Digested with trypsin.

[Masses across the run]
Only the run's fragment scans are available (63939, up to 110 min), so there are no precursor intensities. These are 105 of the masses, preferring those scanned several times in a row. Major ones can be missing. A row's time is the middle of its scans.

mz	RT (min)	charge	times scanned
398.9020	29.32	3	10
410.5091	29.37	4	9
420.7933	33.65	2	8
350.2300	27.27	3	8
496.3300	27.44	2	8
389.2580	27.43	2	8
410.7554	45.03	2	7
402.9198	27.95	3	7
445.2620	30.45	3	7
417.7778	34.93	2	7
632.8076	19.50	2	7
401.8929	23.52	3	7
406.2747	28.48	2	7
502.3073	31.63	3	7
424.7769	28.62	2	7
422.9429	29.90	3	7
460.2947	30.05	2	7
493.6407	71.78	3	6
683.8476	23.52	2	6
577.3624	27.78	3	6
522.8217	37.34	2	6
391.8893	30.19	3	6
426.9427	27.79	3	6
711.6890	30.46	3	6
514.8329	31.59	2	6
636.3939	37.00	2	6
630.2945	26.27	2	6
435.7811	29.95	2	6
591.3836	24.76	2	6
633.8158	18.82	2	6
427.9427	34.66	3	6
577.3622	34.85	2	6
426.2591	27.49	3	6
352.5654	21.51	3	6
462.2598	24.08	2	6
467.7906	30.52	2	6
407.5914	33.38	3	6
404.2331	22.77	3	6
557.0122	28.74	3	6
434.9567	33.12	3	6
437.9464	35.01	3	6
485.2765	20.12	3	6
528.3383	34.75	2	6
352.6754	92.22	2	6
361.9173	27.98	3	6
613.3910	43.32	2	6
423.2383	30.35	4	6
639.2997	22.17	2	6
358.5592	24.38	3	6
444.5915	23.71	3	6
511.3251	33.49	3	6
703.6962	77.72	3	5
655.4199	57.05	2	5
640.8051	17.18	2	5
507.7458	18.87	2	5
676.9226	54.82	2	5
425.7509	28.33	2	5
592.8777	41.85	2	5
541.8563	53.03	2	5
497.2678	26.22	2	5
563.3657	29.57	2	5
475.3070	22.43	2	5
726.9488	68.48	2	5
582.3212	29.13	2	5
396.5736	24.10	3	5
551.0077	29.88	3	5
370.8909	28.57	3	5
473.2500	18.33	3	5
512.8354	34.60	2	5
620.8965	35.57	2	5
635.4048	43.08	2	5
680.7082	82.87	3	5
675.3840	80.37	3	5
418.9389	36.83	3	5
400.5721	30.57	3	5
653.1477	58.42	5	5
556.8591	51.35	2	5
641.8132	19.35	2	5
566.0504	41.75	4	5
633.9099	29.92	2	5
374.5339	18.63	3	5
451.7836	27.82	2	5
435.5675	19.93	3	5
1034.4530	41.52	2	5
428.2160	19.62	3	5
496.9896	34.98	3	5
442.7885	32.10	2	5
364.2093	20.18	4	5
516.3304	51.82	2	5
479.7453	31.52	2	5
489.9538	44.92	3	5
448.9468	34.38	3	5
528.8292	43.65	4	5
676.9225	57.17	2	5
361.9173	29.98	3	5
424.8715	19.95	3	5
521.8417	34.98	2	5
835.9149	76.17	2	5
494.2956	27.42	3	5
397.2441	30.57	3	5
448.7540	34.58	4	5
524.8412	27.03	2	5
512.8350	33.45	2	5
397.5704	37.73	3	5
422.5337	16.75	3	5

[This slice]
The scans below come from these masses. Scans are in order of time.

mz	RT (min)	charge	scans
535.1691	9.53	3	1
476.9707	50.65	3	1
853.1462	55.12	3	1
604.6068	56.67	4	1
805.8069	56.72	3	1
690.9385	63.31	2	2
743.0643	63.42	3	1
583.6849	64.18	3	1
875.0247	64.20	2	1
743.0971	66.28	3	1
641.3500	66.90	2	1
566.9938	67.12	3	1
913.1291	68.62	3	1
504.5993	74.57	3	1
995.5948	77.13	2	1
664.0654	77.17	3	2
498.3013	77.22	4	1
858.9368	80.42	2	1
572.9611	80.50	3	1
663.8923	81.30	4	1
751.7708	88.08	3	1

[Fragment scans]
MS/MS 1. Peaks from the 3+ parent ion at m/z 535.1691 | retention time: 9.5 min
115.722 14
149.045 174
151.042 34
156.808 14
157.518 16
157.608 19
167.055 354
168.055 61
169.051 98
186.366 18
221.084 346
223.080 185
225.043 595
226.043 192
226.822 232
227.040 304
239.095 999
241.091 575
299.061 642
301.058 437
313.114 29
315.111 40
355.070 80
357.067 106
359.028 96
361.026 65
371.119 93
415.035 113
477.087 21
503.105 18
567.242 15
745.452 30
Proposed peptide: not identified

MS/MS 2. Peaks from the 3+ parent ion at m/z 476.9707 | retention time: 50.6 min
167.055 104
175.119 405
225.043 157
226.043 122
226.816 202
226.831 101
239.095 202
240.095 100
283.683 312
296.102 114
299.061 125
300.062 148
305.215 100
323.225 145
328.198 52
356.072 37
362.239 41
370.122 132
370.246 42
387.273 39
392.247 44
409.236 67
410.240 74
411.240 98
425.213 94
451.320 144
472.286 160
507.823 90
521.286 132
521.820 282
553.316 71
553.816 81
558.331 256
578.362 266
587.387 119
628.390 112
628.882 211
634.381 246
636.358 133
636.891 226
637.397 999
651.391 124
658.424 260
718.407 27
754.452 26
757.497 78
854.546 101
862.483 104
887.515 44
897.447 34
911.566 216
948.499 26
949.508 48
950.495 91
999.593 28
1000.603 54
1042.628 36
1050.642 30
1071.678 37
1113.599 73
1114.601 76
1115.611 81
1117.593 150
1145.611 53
Proposed peptide: [TMTpro]-GRGPVATVLVR
Match probability: 99%
Assignments:
y1 175.119
y3 387.273
y5 587.387
y6 658.424
y7 757.497
y8 854.546
y9 911.566
b1 362.239
b7 2+ 472.286
b8 1042.628
b8 2+ 521.820
b9 2+ 578.362
y3-NH3 370.246
y10-NH3 1050.642
b3-NH3 558.331
b4-NH3 2+ 328.198
b5-NH3 754.452
cleaved tag 305.215

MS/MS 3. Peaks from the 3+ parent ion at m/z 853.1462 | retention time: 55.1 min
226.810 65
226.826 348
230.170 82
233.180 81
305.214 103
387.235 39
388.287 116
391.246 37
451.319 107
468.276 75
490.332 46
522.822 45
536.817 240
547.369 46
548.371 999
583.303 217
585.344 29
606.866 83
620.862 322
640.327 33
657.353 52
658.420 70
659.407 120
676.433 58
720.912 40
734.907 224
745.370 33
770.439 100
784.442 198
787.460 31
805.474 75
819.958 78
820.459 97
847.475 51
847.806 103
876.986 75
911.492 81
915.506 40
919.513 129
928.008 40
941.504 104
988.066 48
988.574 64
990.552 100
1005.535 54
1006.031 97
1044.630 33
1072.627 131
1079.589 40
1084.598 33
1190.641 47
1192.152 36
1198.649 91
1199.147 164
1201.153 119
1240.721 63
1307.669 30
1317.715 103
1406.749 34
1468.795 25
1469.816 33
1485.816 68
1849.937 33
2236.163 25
Proposed peptide: [TMTpro]-YDGK[TMTpro]PAPMVANEQPK[TMTpro]
Match probability: 99%
Assignments:
y1 451.319
y2 548.371
y3 676.433
y4 805.474
y5 919.513
y6 990.552
y9 1317.715
y11 1485.816
y13 2+ 988.066
b1 468.276
b2 583.303
b3 640.327
b4 1072.627
b4 2+ 536.817
b5 2+ 585.344
b6 1240.721
b6 2+ 620.862
b8 2+ 734.907
b9 2+ 784.442
b10 2+ 819.958
b11 2+ 876.986
b12 2+ 941.504
b13 2+ 1005.535
y3-H2O 658.420
y3-NH3 659.407
y4-H2O 787.460
a4 1044.630
prec-NH3 3+ 847.475
int(GK[TMTpro]) 490.332
cleaved tag 305.214
b10 2+ iso1 820.459
prec-NH3 3+ iso1 847.806
y13 2+ iso1 988.574
b13 2+ iso1 1006.031

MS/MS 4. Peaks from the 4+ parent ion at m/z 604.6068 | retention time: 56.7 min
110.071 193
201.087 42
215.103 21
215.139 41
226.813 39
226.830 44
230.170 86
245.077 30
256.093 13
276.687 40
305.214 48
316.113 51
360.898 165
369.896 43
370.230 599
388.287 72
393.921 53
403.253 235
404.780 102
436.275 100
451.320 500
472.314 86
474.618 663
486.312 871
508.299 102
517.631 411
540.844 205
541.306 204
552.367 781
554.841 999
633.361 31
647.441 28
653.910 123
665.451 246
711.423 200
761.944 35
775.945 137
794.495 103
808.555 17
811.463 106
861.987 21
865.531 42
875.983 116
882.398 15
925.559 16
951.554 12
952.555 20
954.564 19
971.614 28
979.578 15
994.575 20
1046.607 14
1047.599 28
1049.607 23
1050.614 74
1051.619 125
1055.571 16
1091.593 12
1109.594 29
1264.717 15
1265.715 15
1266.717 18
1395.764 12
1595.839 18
Proposed peptide: [TMTpro]-K[TMTpro]AYHVVDEAELTK[TMTpro]
Match probability: 99%
Assignments:
y1 451.320
y2 552.367
y2 2+ 276.687
y3 665.451
y4 794.495
y5 865.531
y6 994.575
y7 1109.594
b2 808.555
b2 2+ 404.780
b3 971.614
b3 2+ 486.312
b4 2+ 554.841
b4 3+ 370.230
b5 3+ 403.253
b6 2+ 653.910
b6 3+ 436.275
b7 2+ 711.423
b7 3+ 474.618
b8 2+ 775.945
b8 3+ 517.631
b9 2+ 811.463
b9 3+ 541.306
b10 2+ 875.983
y3-H2O 647.441
y7-H2O 1091.593
int(EA) 201.087
int(VD) 215.103
int(LT) 215.139
int(DE) 245.077
int(DEA) 316.113
immonium H 110.071
cleaved tag 305.214

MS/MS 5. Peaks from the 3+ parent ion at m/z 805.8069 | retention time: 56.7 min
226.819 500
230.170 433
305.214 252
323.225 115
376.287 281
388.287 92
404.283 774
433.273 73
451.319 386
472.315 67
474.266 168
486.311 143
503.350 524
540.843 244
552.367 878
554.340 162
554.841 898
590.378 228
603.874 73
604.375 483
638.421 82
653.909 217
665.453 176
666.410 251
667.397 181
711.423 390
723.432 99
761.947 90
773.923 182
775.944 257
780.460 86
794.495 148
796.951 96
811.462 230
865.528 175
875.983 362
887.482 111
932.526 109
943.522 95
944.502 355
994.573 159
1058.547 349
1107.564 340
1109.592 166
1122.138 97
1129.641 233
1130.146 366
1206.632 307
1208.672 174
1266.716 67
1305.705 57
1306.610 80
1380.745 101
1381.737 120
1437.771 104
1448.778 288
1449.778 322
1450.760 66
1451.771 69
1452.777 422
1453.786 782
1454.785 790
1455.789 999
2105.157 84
The same neutral mass as scan 4, in a different charge state and at about the same time. The peaks in common include that scan's b10 2+, y1, y2, y3, y4, y5, y6 and y7.
Proposed peptide: [TMTpro]-K[TMTpro]AYHVVDEAELTK[TMTpro]
Match probability: 99%
Assignments:
y1 451.319
y2 552.367
y3 665.453
y4 794.495
y5 865.528
y5 2+ 433.273
y6 994.573
y7 1109.592
y8 1208.672
b3 2+ 486.311
b4 2+ 554.841
b5 2+ 604.375
b6 2+ 653.909
b7 2+ 711.423
b8 2+ 775.944
b9 2+ 811.462
b10 2+ 875.983
b11 2+ 932.526
cleaved tag 305.214
Likely co-fragmented peptide: [TMTpro]-VVYGGYDTK[TMTpro], charge 2, m/z 805.46; its peaks: b2 503.350, b3 666.410, y3 667.397, b4 723.432, b5 780.460, y5 887.482, b6 943.522, y6 944.502, b7 1058.547, y7 1107.564, y8 1206.632

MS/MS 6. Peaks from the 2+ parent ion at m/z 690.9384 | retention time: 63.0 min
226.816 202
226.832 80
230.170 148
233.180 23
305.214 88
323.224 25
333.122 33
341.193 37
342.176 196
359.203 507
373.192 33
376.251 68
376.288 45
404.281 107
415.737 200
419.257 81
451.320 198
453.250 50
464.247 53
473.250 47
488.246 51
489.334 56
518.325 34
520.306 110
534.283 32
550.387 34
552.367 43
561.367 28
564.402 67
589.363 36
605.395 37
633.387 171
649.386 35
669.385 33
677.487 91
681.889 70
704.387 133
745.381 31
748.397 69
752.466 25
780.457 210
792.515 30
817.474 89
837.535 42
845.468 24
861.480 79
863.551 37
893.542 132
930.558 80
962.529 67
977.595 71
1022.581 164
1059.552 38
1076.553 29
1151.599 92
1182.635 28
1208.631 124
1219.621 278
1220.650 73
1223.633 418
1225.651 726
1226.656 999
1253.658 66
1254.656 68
Proposed peptide: [TMTpro]-VNADLIK[TMTpro]
Match probability: 85%
Assignments:
y1 451.320
y2 564.402
y3 677.487
y4 792.515
y5 863.551
y6 977.595
b1 404.281
b2 518.325
b3 589.363
b4 704.387
b5 817.474
b6 930.558
a1 376.288
a3 561.367
cleaved tag 305.214
Likely co-fragmented peptide: [TMTpro]-NTIFLEPSR, charge 2, m/z 690.89; its peaks: y3 359.203, y4 488.246, b2 520.306, b3 633.387, y6 748.397, b4 780.457, y7 861.480, b5 893.542, y8 962.529, b6 1022.581

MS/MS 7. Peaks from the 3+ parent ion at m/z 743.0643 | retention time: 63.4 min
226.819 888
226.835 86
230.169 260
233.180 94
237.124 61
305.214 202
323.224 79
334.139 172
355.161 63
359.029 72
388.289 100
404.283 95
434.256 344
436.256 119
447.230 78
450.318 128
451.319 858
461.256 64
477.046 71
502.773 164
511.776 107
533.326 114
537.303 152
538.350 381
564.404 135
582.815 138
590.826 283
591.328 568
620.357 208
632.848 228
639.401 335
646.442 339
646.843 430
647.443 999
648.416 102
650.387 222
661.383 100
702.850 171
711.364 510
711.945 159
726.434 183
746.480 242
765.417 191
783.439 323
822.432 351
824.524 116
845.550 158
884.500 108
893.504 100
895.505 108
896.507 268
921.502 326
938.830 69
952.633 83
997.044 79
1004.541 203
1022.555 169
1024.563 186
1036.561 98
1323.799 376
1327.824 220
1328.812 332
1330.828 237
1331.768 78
Proposed peptide: [TMTpro]-MTLN[Deamidated]GVTYSATGSTSK[TMTpro]
Match probability: 99%
Assignments:
y1 451.319
y2 538.350
y3 639.401
y4 726.434
y6 884.500
b1 436.256
b2 537.303
b3 650.387
b4 765.417
b5 822.432
b6 921.502
b7 1022.555
y8-H2O 1024.563
b7-H2O 1004.541
a6 893.504
cleaved tag 305.214

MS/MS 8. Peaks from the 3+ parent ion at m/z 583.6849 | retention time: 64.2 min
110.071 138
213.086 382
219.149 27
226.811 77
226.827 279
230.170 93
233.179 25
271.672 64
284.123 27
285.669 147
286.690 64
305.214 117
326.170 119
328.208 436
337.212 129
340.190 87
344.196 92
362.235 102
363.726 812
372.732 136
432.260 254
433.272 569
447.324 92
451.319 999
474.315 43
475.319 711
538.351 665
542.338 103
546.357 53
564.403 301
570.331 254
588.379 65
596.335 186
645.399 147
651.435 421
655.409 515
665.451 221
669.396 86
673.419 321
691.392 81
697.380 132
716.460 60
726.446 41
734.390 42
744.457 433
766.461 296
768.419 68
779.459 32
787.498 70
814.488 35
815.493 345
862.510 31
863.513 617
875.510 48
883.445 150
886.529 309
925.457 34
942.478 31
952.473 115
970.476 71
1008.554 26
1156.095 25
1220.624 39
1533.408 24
Proposed peptide: [TMTpro]-GLPTAAAPDLSK[TMTpro]
Match probability: 99%
Assignments:
y1 451.319
y2 538.351
y3 651.435
y4 766.461
y5 863.513
y5 2+ 432.260
b1 362.235
b2 475.319
b4 673.419
b5 744.457
b6 815.493
b7 886.529
b4-H2O 655.409
b5-H2O 726.446
a2 447.324
a5 716.460
a6 787.498
int(PD) 213.086
int(APD) 284.123
int(PDL) 326.170
cleaved tag 305.214
Likely co-fragmented peptide: [TMTpro]-QHVPVFVTDEMVGHK[TMTpro], charge 4, m/z 583.57; its peaks: b2 570.331, y2 588.379, y3 645.399, b3 669.396, y5 875.510, y8 1220.624

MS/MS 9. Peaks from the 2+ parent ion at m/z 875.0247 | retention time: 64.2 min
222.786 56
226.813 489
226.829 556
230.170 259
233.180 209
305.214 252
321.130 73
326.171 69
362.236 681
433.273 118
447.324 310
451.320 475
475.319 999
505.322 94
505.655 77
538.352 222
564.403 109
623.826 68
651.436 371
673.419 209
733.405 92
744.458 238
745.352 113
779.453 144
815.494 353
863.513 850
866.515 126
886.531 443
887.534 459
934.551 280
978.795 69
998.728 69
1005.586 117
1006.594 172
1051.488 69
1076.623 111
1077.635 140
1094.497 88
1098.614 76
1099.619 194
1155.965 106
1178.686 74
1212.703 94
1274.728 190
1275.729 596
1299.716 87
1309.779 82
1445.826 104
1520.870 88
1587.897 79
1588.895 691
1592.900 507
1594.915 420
Same neutral mass as scan 8, in a different charge state and at about the same time. Recurring here: scan 8's b4, b5, b6, b7, y1, y2, y3 and y5.
Proposed peptide: [TMTpro]-GLPTAAAPDLSK[TMTpro]
Match probability: 99%
Assignments:
y1 451.320
y2 538.352
y3 651.436
y5 863.513
y6 934.551
y7 1005.586
y8 1076.623
y10 1274.728
b1 362.236
b2 475.319
b4 673.419
b5 744.458
b6 815.494
b7 886.531
b9 1098.614
a2 447.324
prec-NH3 2+ 866.515
int(PDL) 326.171
cleaved tag 305.214
b7 iso1 887.534
y8 iso1 1077.635

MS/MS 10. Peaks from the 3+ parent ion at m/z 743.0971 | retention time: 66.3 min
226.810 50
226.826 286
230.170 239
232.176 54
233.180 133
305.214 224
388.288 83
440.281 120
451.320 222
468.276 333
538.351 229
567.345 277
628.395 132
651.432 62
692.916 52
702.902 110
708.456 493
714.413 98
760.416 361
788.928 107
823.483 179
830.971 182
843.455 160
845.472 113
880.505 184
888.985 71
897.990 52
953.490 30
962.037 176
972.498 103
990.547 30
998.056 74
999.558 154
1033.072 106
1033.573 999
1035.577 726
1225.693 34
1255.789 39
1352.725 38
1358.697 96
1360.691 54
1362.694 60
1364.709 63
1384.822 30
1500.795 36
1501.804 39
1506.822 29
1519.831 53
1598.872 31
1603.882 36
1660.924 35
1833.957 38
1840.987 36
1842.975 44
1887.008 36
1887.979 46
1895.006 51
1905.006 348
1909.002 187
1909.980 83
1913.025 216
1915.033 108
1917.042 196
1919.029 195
Proposed peptide: [TMTpro]-YVFEEK[TMTpro]DGLSK[TMTpro]
Match probability: 99%
Assignments:
y1 451.320
y2 538.351
y3 651.432
y4 708.456
y5 823.483
y6 1255.789
y6 2+ 628.395
y7 1384.822
y7 2+ 692.916
y9 1660.924
y9 2+ 830.971
y10 2+ 880.505
b1 468.276
b2 567.345
b3 714.413
b4 843.455
b5 972.498
b6 2+ 702.902
b7 1519.831
b7 2+ 760.416
b8 2+ 788.928
b9 2+ 845.472
b10 2+ 888.985
b7-H2O 1501.804
a1 440.281
cleaved tag 305.214

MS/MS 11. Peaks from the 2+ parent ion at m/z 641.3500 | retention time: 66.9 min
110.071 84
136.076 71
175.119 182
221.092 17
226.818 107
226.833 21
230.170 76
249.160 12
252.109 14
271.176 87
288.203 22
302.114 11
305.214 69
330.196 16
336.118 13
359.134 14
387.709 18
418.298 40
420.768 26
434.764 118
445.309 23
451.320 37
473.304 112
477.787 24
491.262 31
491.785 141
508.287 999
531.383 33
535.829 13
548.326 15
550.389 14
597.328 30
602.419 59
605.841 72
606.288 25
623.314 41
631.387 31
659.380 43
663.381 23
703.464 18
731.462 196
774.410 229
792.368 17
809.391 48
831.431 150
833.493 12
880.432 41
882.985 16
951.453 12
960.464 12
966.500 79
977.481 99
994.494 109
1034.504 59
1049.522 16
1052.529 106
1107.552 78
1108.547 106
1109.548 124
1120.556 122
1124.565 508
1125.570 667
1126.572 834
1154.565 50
Proposed peptide: [TMTpro]-PAWDGYLR
Match probability: 99%
Assignments:
y1 175.119
y2 288.203
y4 508.287
y5 623.314
y6 809.391
y7 880.432
b2 473.304
b3 659.380
b4 774.410
b5 831.431
b6 994.494
y2-NH3 271.176
y4-NH3 491.262
y5-NH3 606.288
y6-NH3 792.368
a2 445.309
a3 631.387
a6 966.500
int(DGY) 336.118
int(WDG) 359.134
immonium Y 136.076
cleaved tag 305.214

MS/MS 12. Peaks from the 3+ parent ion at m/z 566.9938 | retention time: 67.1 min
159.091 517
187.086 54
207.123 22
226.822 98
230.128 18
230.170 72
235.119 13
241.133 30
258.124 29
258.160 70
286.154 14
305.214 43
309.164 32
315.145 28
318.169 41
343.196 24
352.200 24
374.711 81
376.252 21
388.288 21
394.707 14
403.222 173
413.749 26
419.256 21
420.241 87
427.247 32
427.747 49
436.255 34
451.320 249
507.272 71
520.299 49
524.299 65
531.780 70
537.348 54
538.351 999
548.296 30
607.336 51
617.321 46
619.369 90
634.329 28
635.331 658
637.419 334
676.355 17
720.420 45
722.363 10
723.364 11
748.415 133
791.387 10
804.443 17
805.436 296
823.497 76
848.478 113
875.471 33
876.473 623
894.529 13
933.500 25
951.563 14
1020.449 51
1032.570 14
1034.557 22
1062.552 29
Proposed peptide: [TMTpro]-DSQIGAWVSK[TMTpro]
Match probability: 99%
Assignments:
y1 451.320
y2 538.351
y3 637.419
y4 823.497
y5 894.529
y6 951.563
y9 3+ 427.247
b1 420.241
b2 507.272
b3 635.331
b4 748.415
b5 805.436
b6 876.473
b7 1062.552
b3-H2O 617.321
a3 607.336
a4 720.420
a6 848.478
a7 1034.557
int(AW-CO) 230.128
int(AW) 258.124
int(WV-CO) 258.160
int(WV) 286.154
int(GAW) 315.145
immonium W 159.091
cleaved tag 305.214

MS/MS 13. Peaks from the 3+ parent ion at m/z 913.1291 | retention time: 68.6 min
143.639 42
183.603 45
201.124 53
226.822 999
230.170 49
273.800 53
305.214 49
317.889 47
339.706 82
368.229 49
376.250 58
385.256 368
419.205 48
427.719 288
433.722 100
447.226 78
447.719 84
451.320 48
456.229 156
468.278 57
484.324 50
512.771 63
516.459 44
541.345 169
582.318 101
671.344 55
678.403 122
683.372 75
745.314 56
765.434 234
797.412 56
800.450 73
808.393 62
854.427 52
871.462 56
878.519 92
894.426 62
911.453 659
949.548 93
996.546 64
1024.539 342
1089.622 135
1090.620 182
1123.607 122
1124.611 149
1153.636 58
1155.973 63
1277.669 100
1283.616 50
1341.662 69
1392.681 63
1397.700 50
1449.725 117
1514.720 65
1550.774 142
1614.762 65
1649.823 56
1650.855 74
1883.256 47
Proposed peptide: [TMTpro]-YNTNGGIVTGDGM[Oxidation]GMALSHGVPLR
Match probability: 55%
Next best: [TMTpro]-YNTNGGIVTGDGMGM[Oxidation]ALSHGVPLR (40%)
Assignments for the leading candidate:
y3 385.256
y4 484.324
y5 541.345
y6 678.403
y6 2+ 339.706
y7 765.434
y8 878.519
y9 949.548
y13 1341.662
y13 2+ 671.344
y16 1614.762
b1 468.278
b2 582.318
b3 683.372
b4 797.412
b5 854.427
b6 911.453
b7 1024.539
b8 1123.607
y3-NH3 368.229
y13-CH4SO 1277.669
y15-CH4SO 1449.725
y16-CH4SO 1550.774
b6-NH3 894.426
a7 996.546
int(VT) 201.124
cleaved tag 305.214
b8 iso1 1124.611

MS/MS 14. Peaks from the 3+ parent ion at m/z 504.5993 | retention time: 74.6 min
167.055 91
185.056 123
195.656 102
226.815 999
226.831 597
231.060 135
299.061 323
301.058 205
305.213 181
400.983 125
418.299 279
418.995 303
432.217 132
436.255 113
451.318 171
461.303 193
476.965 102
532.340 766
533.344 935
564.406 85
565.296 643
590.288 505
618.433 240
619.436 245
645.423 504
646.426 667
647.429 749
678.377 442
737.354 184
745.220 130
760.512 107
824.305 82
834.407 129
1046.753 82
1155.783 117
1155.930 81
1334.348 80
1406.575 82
Proposed peptide: [TMTpro]-MELPFSAAADR
Match probability: 99%
Assignments:
y4 432.217
y6 590.288
y7 737.354
y8 834.407
b1 436.255
b2 565.296
b3 678.377
cleaved tag 305.213

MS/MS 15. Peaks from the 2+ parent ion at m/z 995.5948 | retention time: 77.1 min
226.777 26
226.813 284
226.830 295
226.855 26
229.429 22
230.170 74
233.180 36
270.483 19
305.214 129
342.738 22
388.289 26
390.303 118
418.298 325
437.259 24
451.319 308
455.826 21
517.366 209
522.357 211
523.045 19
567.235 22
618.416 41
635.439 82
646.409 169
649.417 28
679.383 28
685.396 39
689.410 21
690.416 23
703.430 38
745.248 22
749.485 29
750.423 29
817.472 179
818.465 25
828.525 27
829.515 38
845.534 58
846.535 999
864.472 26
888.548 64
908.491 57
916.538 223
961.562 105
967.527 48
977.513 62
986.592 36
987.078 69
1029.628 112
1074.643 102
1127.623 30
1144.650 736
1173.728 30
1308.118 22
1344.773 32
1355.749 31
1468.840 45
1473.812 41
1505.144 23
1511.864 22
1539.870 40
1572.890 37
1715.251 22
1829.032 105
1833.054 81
Proposed peptide: [TMTpro]-LVEGNVLDPNLAK[TMTpro]
Match probability: 99%
Assignments:
y1 451.319
y2 522.357
y3 635.439
y4 749.485
y5 846.535
y6 961.562
y7 1074.643
y10 1344.773
y11 1473.812
y12 1572.890
b1 418.298
b2 517.366
b3 646.409
b4 703.430
b5 817.472
b6 916.538
b7 1029.628
b8 1144.650
b10 1355.749
b11 1468.840
b12 1539.870
y5-NH3 829.515
b8-NH3 1127.623
a1 390.303
a3 618.416
a6 888.548
a12 1511.864
prec-H2O 2+ 986.592
prec-NH3 2+ 987.078
cleaved tag 305.214

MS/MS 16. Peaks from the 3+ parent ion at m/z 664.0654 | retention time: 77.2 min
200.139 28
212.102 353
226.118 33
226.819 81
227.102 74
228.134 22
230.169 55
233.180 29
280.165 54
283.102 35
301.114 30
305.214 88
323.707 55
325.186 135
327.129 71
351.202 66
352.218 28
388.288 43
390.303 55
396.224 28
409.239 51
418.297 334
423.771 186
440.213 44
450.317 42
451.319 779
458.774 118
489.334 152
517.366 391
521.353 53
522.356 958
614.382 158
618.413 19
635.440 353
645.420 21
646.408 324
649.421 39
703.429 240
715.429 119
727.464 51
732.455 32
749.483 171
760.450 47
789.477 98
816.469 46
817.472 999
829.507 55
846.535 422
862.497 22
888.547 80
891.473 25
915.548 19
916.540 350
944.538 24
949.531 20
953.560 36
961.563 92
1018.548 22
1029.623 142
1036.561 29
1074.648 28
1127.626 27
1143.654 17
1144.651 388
Same neutral mass as scan 15, in a different charge state and at about the same time. The peaks in common include that scan's b8, y1, y2, y3, y4, y5, y6 and y7.
Proposed peptide: [TMTpro]-LVEGNVLDPNLAK[TMTpro]
Match probability: 99%
Assignments:
y1 451.319
y2 522.356
y3 635.440
y4 749.483
y5 846.535
y5 2+ 423.771
y6 961.563
y7 1074.648
b1 418.297
b2 517.366
b3 646.408
b4 703.429
b5 817.472
b6 916.540
b7 1029.623
b8 1144.651
y4-NH3 732.455
y5-NH3 829.507
y6-NH3 944.538
b8-NH3 1127.626
a1 390.303
a3 618.413
a5 789.477
a6 888.547
int(NL-CO) 200.139
int(PN) 212.102
int(NL) 228.134
int(EGN-H2O) 283.102
int(EGN) 301.114
int(PNL) 325.186
int(DPN) 327.129
int(PNLA) 396.224
int(LDPN) 440.213
cleaved tag 305.214
Likely co-fragmented peptide: [TMTpro]-LAPEFSSPEIYK[TMTpro], charge 3, m/z 663.71; its peaks: b2 489.334, y2 614.382, b4 715.429, y3 727.464, b5 862.497, b6 949.531, y5 953.560, b7 1036.561

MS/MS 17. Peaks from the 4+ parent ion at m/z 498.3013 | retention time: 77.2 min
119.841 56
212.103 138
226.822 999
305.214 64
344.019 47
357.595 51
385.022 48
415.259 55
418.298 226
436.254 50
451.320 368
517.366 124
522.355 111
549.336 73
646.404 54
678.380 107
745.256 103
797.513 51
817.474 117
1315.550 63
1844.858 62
The same neutral mass as scan 15, in a different charge state and at about the same time. Shared peaks include scan 15's b1, b2, b3, b5, y1 and y2.
Proposed peptide: [TMTpro]-LVEGNVLDPNLAK[TMTpro]
Match probability: 99%
Assignments:
y1 451.320
y2 522.355
b1 418.298
b2 517.366
b3 646.404
b5 817.474
y5-NH3 2+ 415.259
cleaved tag 305.214

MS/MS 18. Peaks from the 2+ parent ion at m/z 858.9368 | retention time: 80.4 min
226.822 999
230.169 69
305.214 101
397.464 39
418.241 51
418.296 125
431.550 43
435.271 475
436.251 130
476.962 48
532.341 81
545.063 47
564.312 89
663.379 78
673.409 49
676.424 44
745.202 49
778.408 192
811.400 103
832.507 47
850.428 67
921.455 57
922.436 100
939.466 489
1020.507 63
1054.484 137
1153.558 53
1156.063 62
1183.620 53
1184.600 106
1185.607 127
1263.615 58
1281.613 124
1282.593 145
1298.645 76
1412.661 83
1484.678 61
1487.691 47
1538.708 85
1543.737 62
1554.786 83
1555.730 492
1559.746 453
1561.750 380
Proposed peptide: [TMTpro]-MQVDQGGFDFLR
Match probability: 99%
Assignments:
y3 435.271
y7 811.400
y8 939.466
y9 1054.484
y10 1153.558
y11 1281.613
b1 436.251
b2 564.312
b3 663.379
b4 778.408
b7 1020.507
b9 1282.593
y3-NH3 418.241
y8-H2O 921.455
y8-NH3 922.436
y11-H2O 1263.615
b10-NH3 1412.661
prec-NH3 2+ 850.428
cleaved tag 305.214

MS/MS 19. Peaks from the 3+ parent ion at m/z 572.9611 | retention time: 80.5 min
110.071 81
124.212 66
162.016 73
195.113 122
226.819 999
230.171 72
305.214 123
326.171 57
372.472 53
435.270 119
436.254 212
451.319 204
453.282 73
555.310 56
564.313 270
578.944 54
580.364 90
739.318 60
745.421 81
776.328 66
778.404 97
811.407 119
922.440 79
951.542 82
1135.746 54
Same neutral mass as scan 18, at another charge and at about the same time. The peaks in common include that scan's b1, b2, b4, y3 and y7.
Proposed peptide: [TMTpro]-MQVDQGGFDFLR
Match probability: 90%
Assignments:
y3 435.270
y7 811.407
b1 436.254
b2 564.313
b4 778.404
y8-NH3 922.440
cleaved tag 305.214

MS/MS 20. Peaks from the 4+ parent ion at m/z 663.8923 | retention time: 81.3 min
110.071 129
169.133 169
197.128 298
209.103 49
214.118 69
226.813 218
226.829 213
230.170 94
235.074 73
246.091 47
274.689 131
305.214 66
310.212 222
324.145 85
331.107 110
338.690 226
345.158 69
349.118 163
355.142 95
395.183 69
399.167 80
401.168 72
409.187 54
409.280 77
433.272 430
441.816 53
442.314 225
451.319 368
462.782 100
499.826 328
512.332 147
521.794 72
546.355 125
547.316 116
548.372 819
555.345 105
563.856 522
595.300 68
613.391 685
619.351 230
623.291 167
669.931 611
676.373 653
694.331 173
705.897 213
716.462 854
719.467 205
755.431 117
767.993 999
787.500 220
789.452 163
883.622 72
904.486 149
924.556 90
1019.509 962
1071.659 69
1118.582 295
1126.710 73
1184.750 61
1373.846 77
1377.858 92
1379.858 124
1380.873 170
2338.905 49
Proposed peptide: [TMTpro]-QWGIDDVPVIVQDK[TMTpro]K[TMTpro]
Match probability: 99%
Assignments:
y1 451.319
y2 883.622
y2 2+ 442.314
y3 2+ 499.826
y4 1126.710
y4 2+ 563.856
y5 2+ 613.391
y6 2+ 669.931
y7 2+ 719.467
y8 2+ 767.993
y8 3+ 512.332
b1 433.272
b2 619.351
b3 676.373
b4 789.452
b5 904.486
b6 1019.509
b7 1118.582
y4-NH3 2+ 555.345
int(VP-CO) 169.133
int(VP) 197.128
int(PVI) 310.212
int(GIDD) 401.168
int(VPVI) 409.280
cleaved tag 305.214

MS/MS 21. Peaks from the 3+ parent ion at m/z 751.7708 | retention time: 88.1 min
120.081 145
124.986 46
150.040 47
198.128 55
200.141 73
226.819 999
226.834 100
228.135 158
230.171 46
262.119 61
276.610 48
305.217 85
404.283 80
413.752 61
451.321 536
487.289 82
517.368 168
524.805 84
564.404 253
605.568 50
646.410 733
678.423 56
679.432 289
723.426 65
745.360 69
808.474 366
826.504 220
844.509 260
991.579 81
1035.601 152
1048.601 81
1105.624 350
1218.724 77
Proposed peptide: [TMTpro]-VLEPTFGGINLEDIK[TMTpro]
Match probability: 99%
Assignments:
y1 451.321
y2 564.404
y3 679.432
y4 808.474
y6 1035.601
b1 404.283
b2 517.368
b3 646.410
b5 844.509
b6 991.579
b7 1048.601
b8 1105.624
b5-H2O 826.504
int(IN-CO) 200.141
int(IN) 228.135
int(FGG) 262.119
immonium F 120.081
cleaved tag 305.217

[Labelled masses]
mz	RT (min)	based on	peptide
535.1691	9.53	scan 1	unassigned
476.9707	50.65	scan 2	[TMTpro]-GRGPVATVLVR
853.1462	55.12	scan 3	[TMTpro]-YDGK[TMTpro]PAPMVANEQPK[TMTpro]
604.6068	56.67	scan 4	[TMTpro]-K[TMTpro]AYHVVDEAELTK[TMTpro]
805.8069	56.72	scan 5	[TMTpro]-K[TMTpro]AYHVVDEAELTK[TMTpro]
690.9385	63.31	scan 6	[TMTpro]-VNADLIK[TMTpro]
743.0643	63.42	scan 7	[TMTpro]-MTLN[Deamidated]GVTYSATGSTSK[TMTpro]
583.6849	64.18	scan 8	[TMTpro]-GLPTAAAPDLSK[TMTpro]
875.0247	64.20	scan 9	[TMTpro]-GLPTAAAPDLSK[TMTpro]
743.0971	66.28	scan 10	[TMTpro]-YVFEEK[TMTpro]DGLSK[TMTpro]
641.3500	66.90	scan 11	[TMTpro]-PAWDGYLR
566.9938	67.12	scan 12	[TMTpro]-DSQIGAWVSK[TMTpro]
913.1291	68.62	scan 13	[TMTpro]-YNTNGGIVTGDGM[Oxidation]GMALSHGVPLR (site uncertain)
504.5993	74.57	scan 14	[TMTpro]-MELPFSAAADR
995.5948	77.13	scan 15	[TMTpro]-LVEGNVLDPNLAK[TMTpro]
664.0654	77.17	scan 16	[TMTpro]-LVEGNVLDPNLAK[TMTpro]
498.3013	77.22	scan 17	[TMTpro]-LVEGNVLDPNLAK[TMTpro]
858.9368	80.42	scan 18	[TMTpro]-MQVDQGGFDFLR
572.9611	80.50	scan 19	[TMTpro]-MQVDQGGFDFLR
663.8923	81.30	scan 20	[TMTpro]-QWGIDDVPVIVQDK[TMTpro]K[TMTpro]
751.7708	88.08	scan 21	[TMTpro]-VLEPTFGGINLEDIK[TMTpro]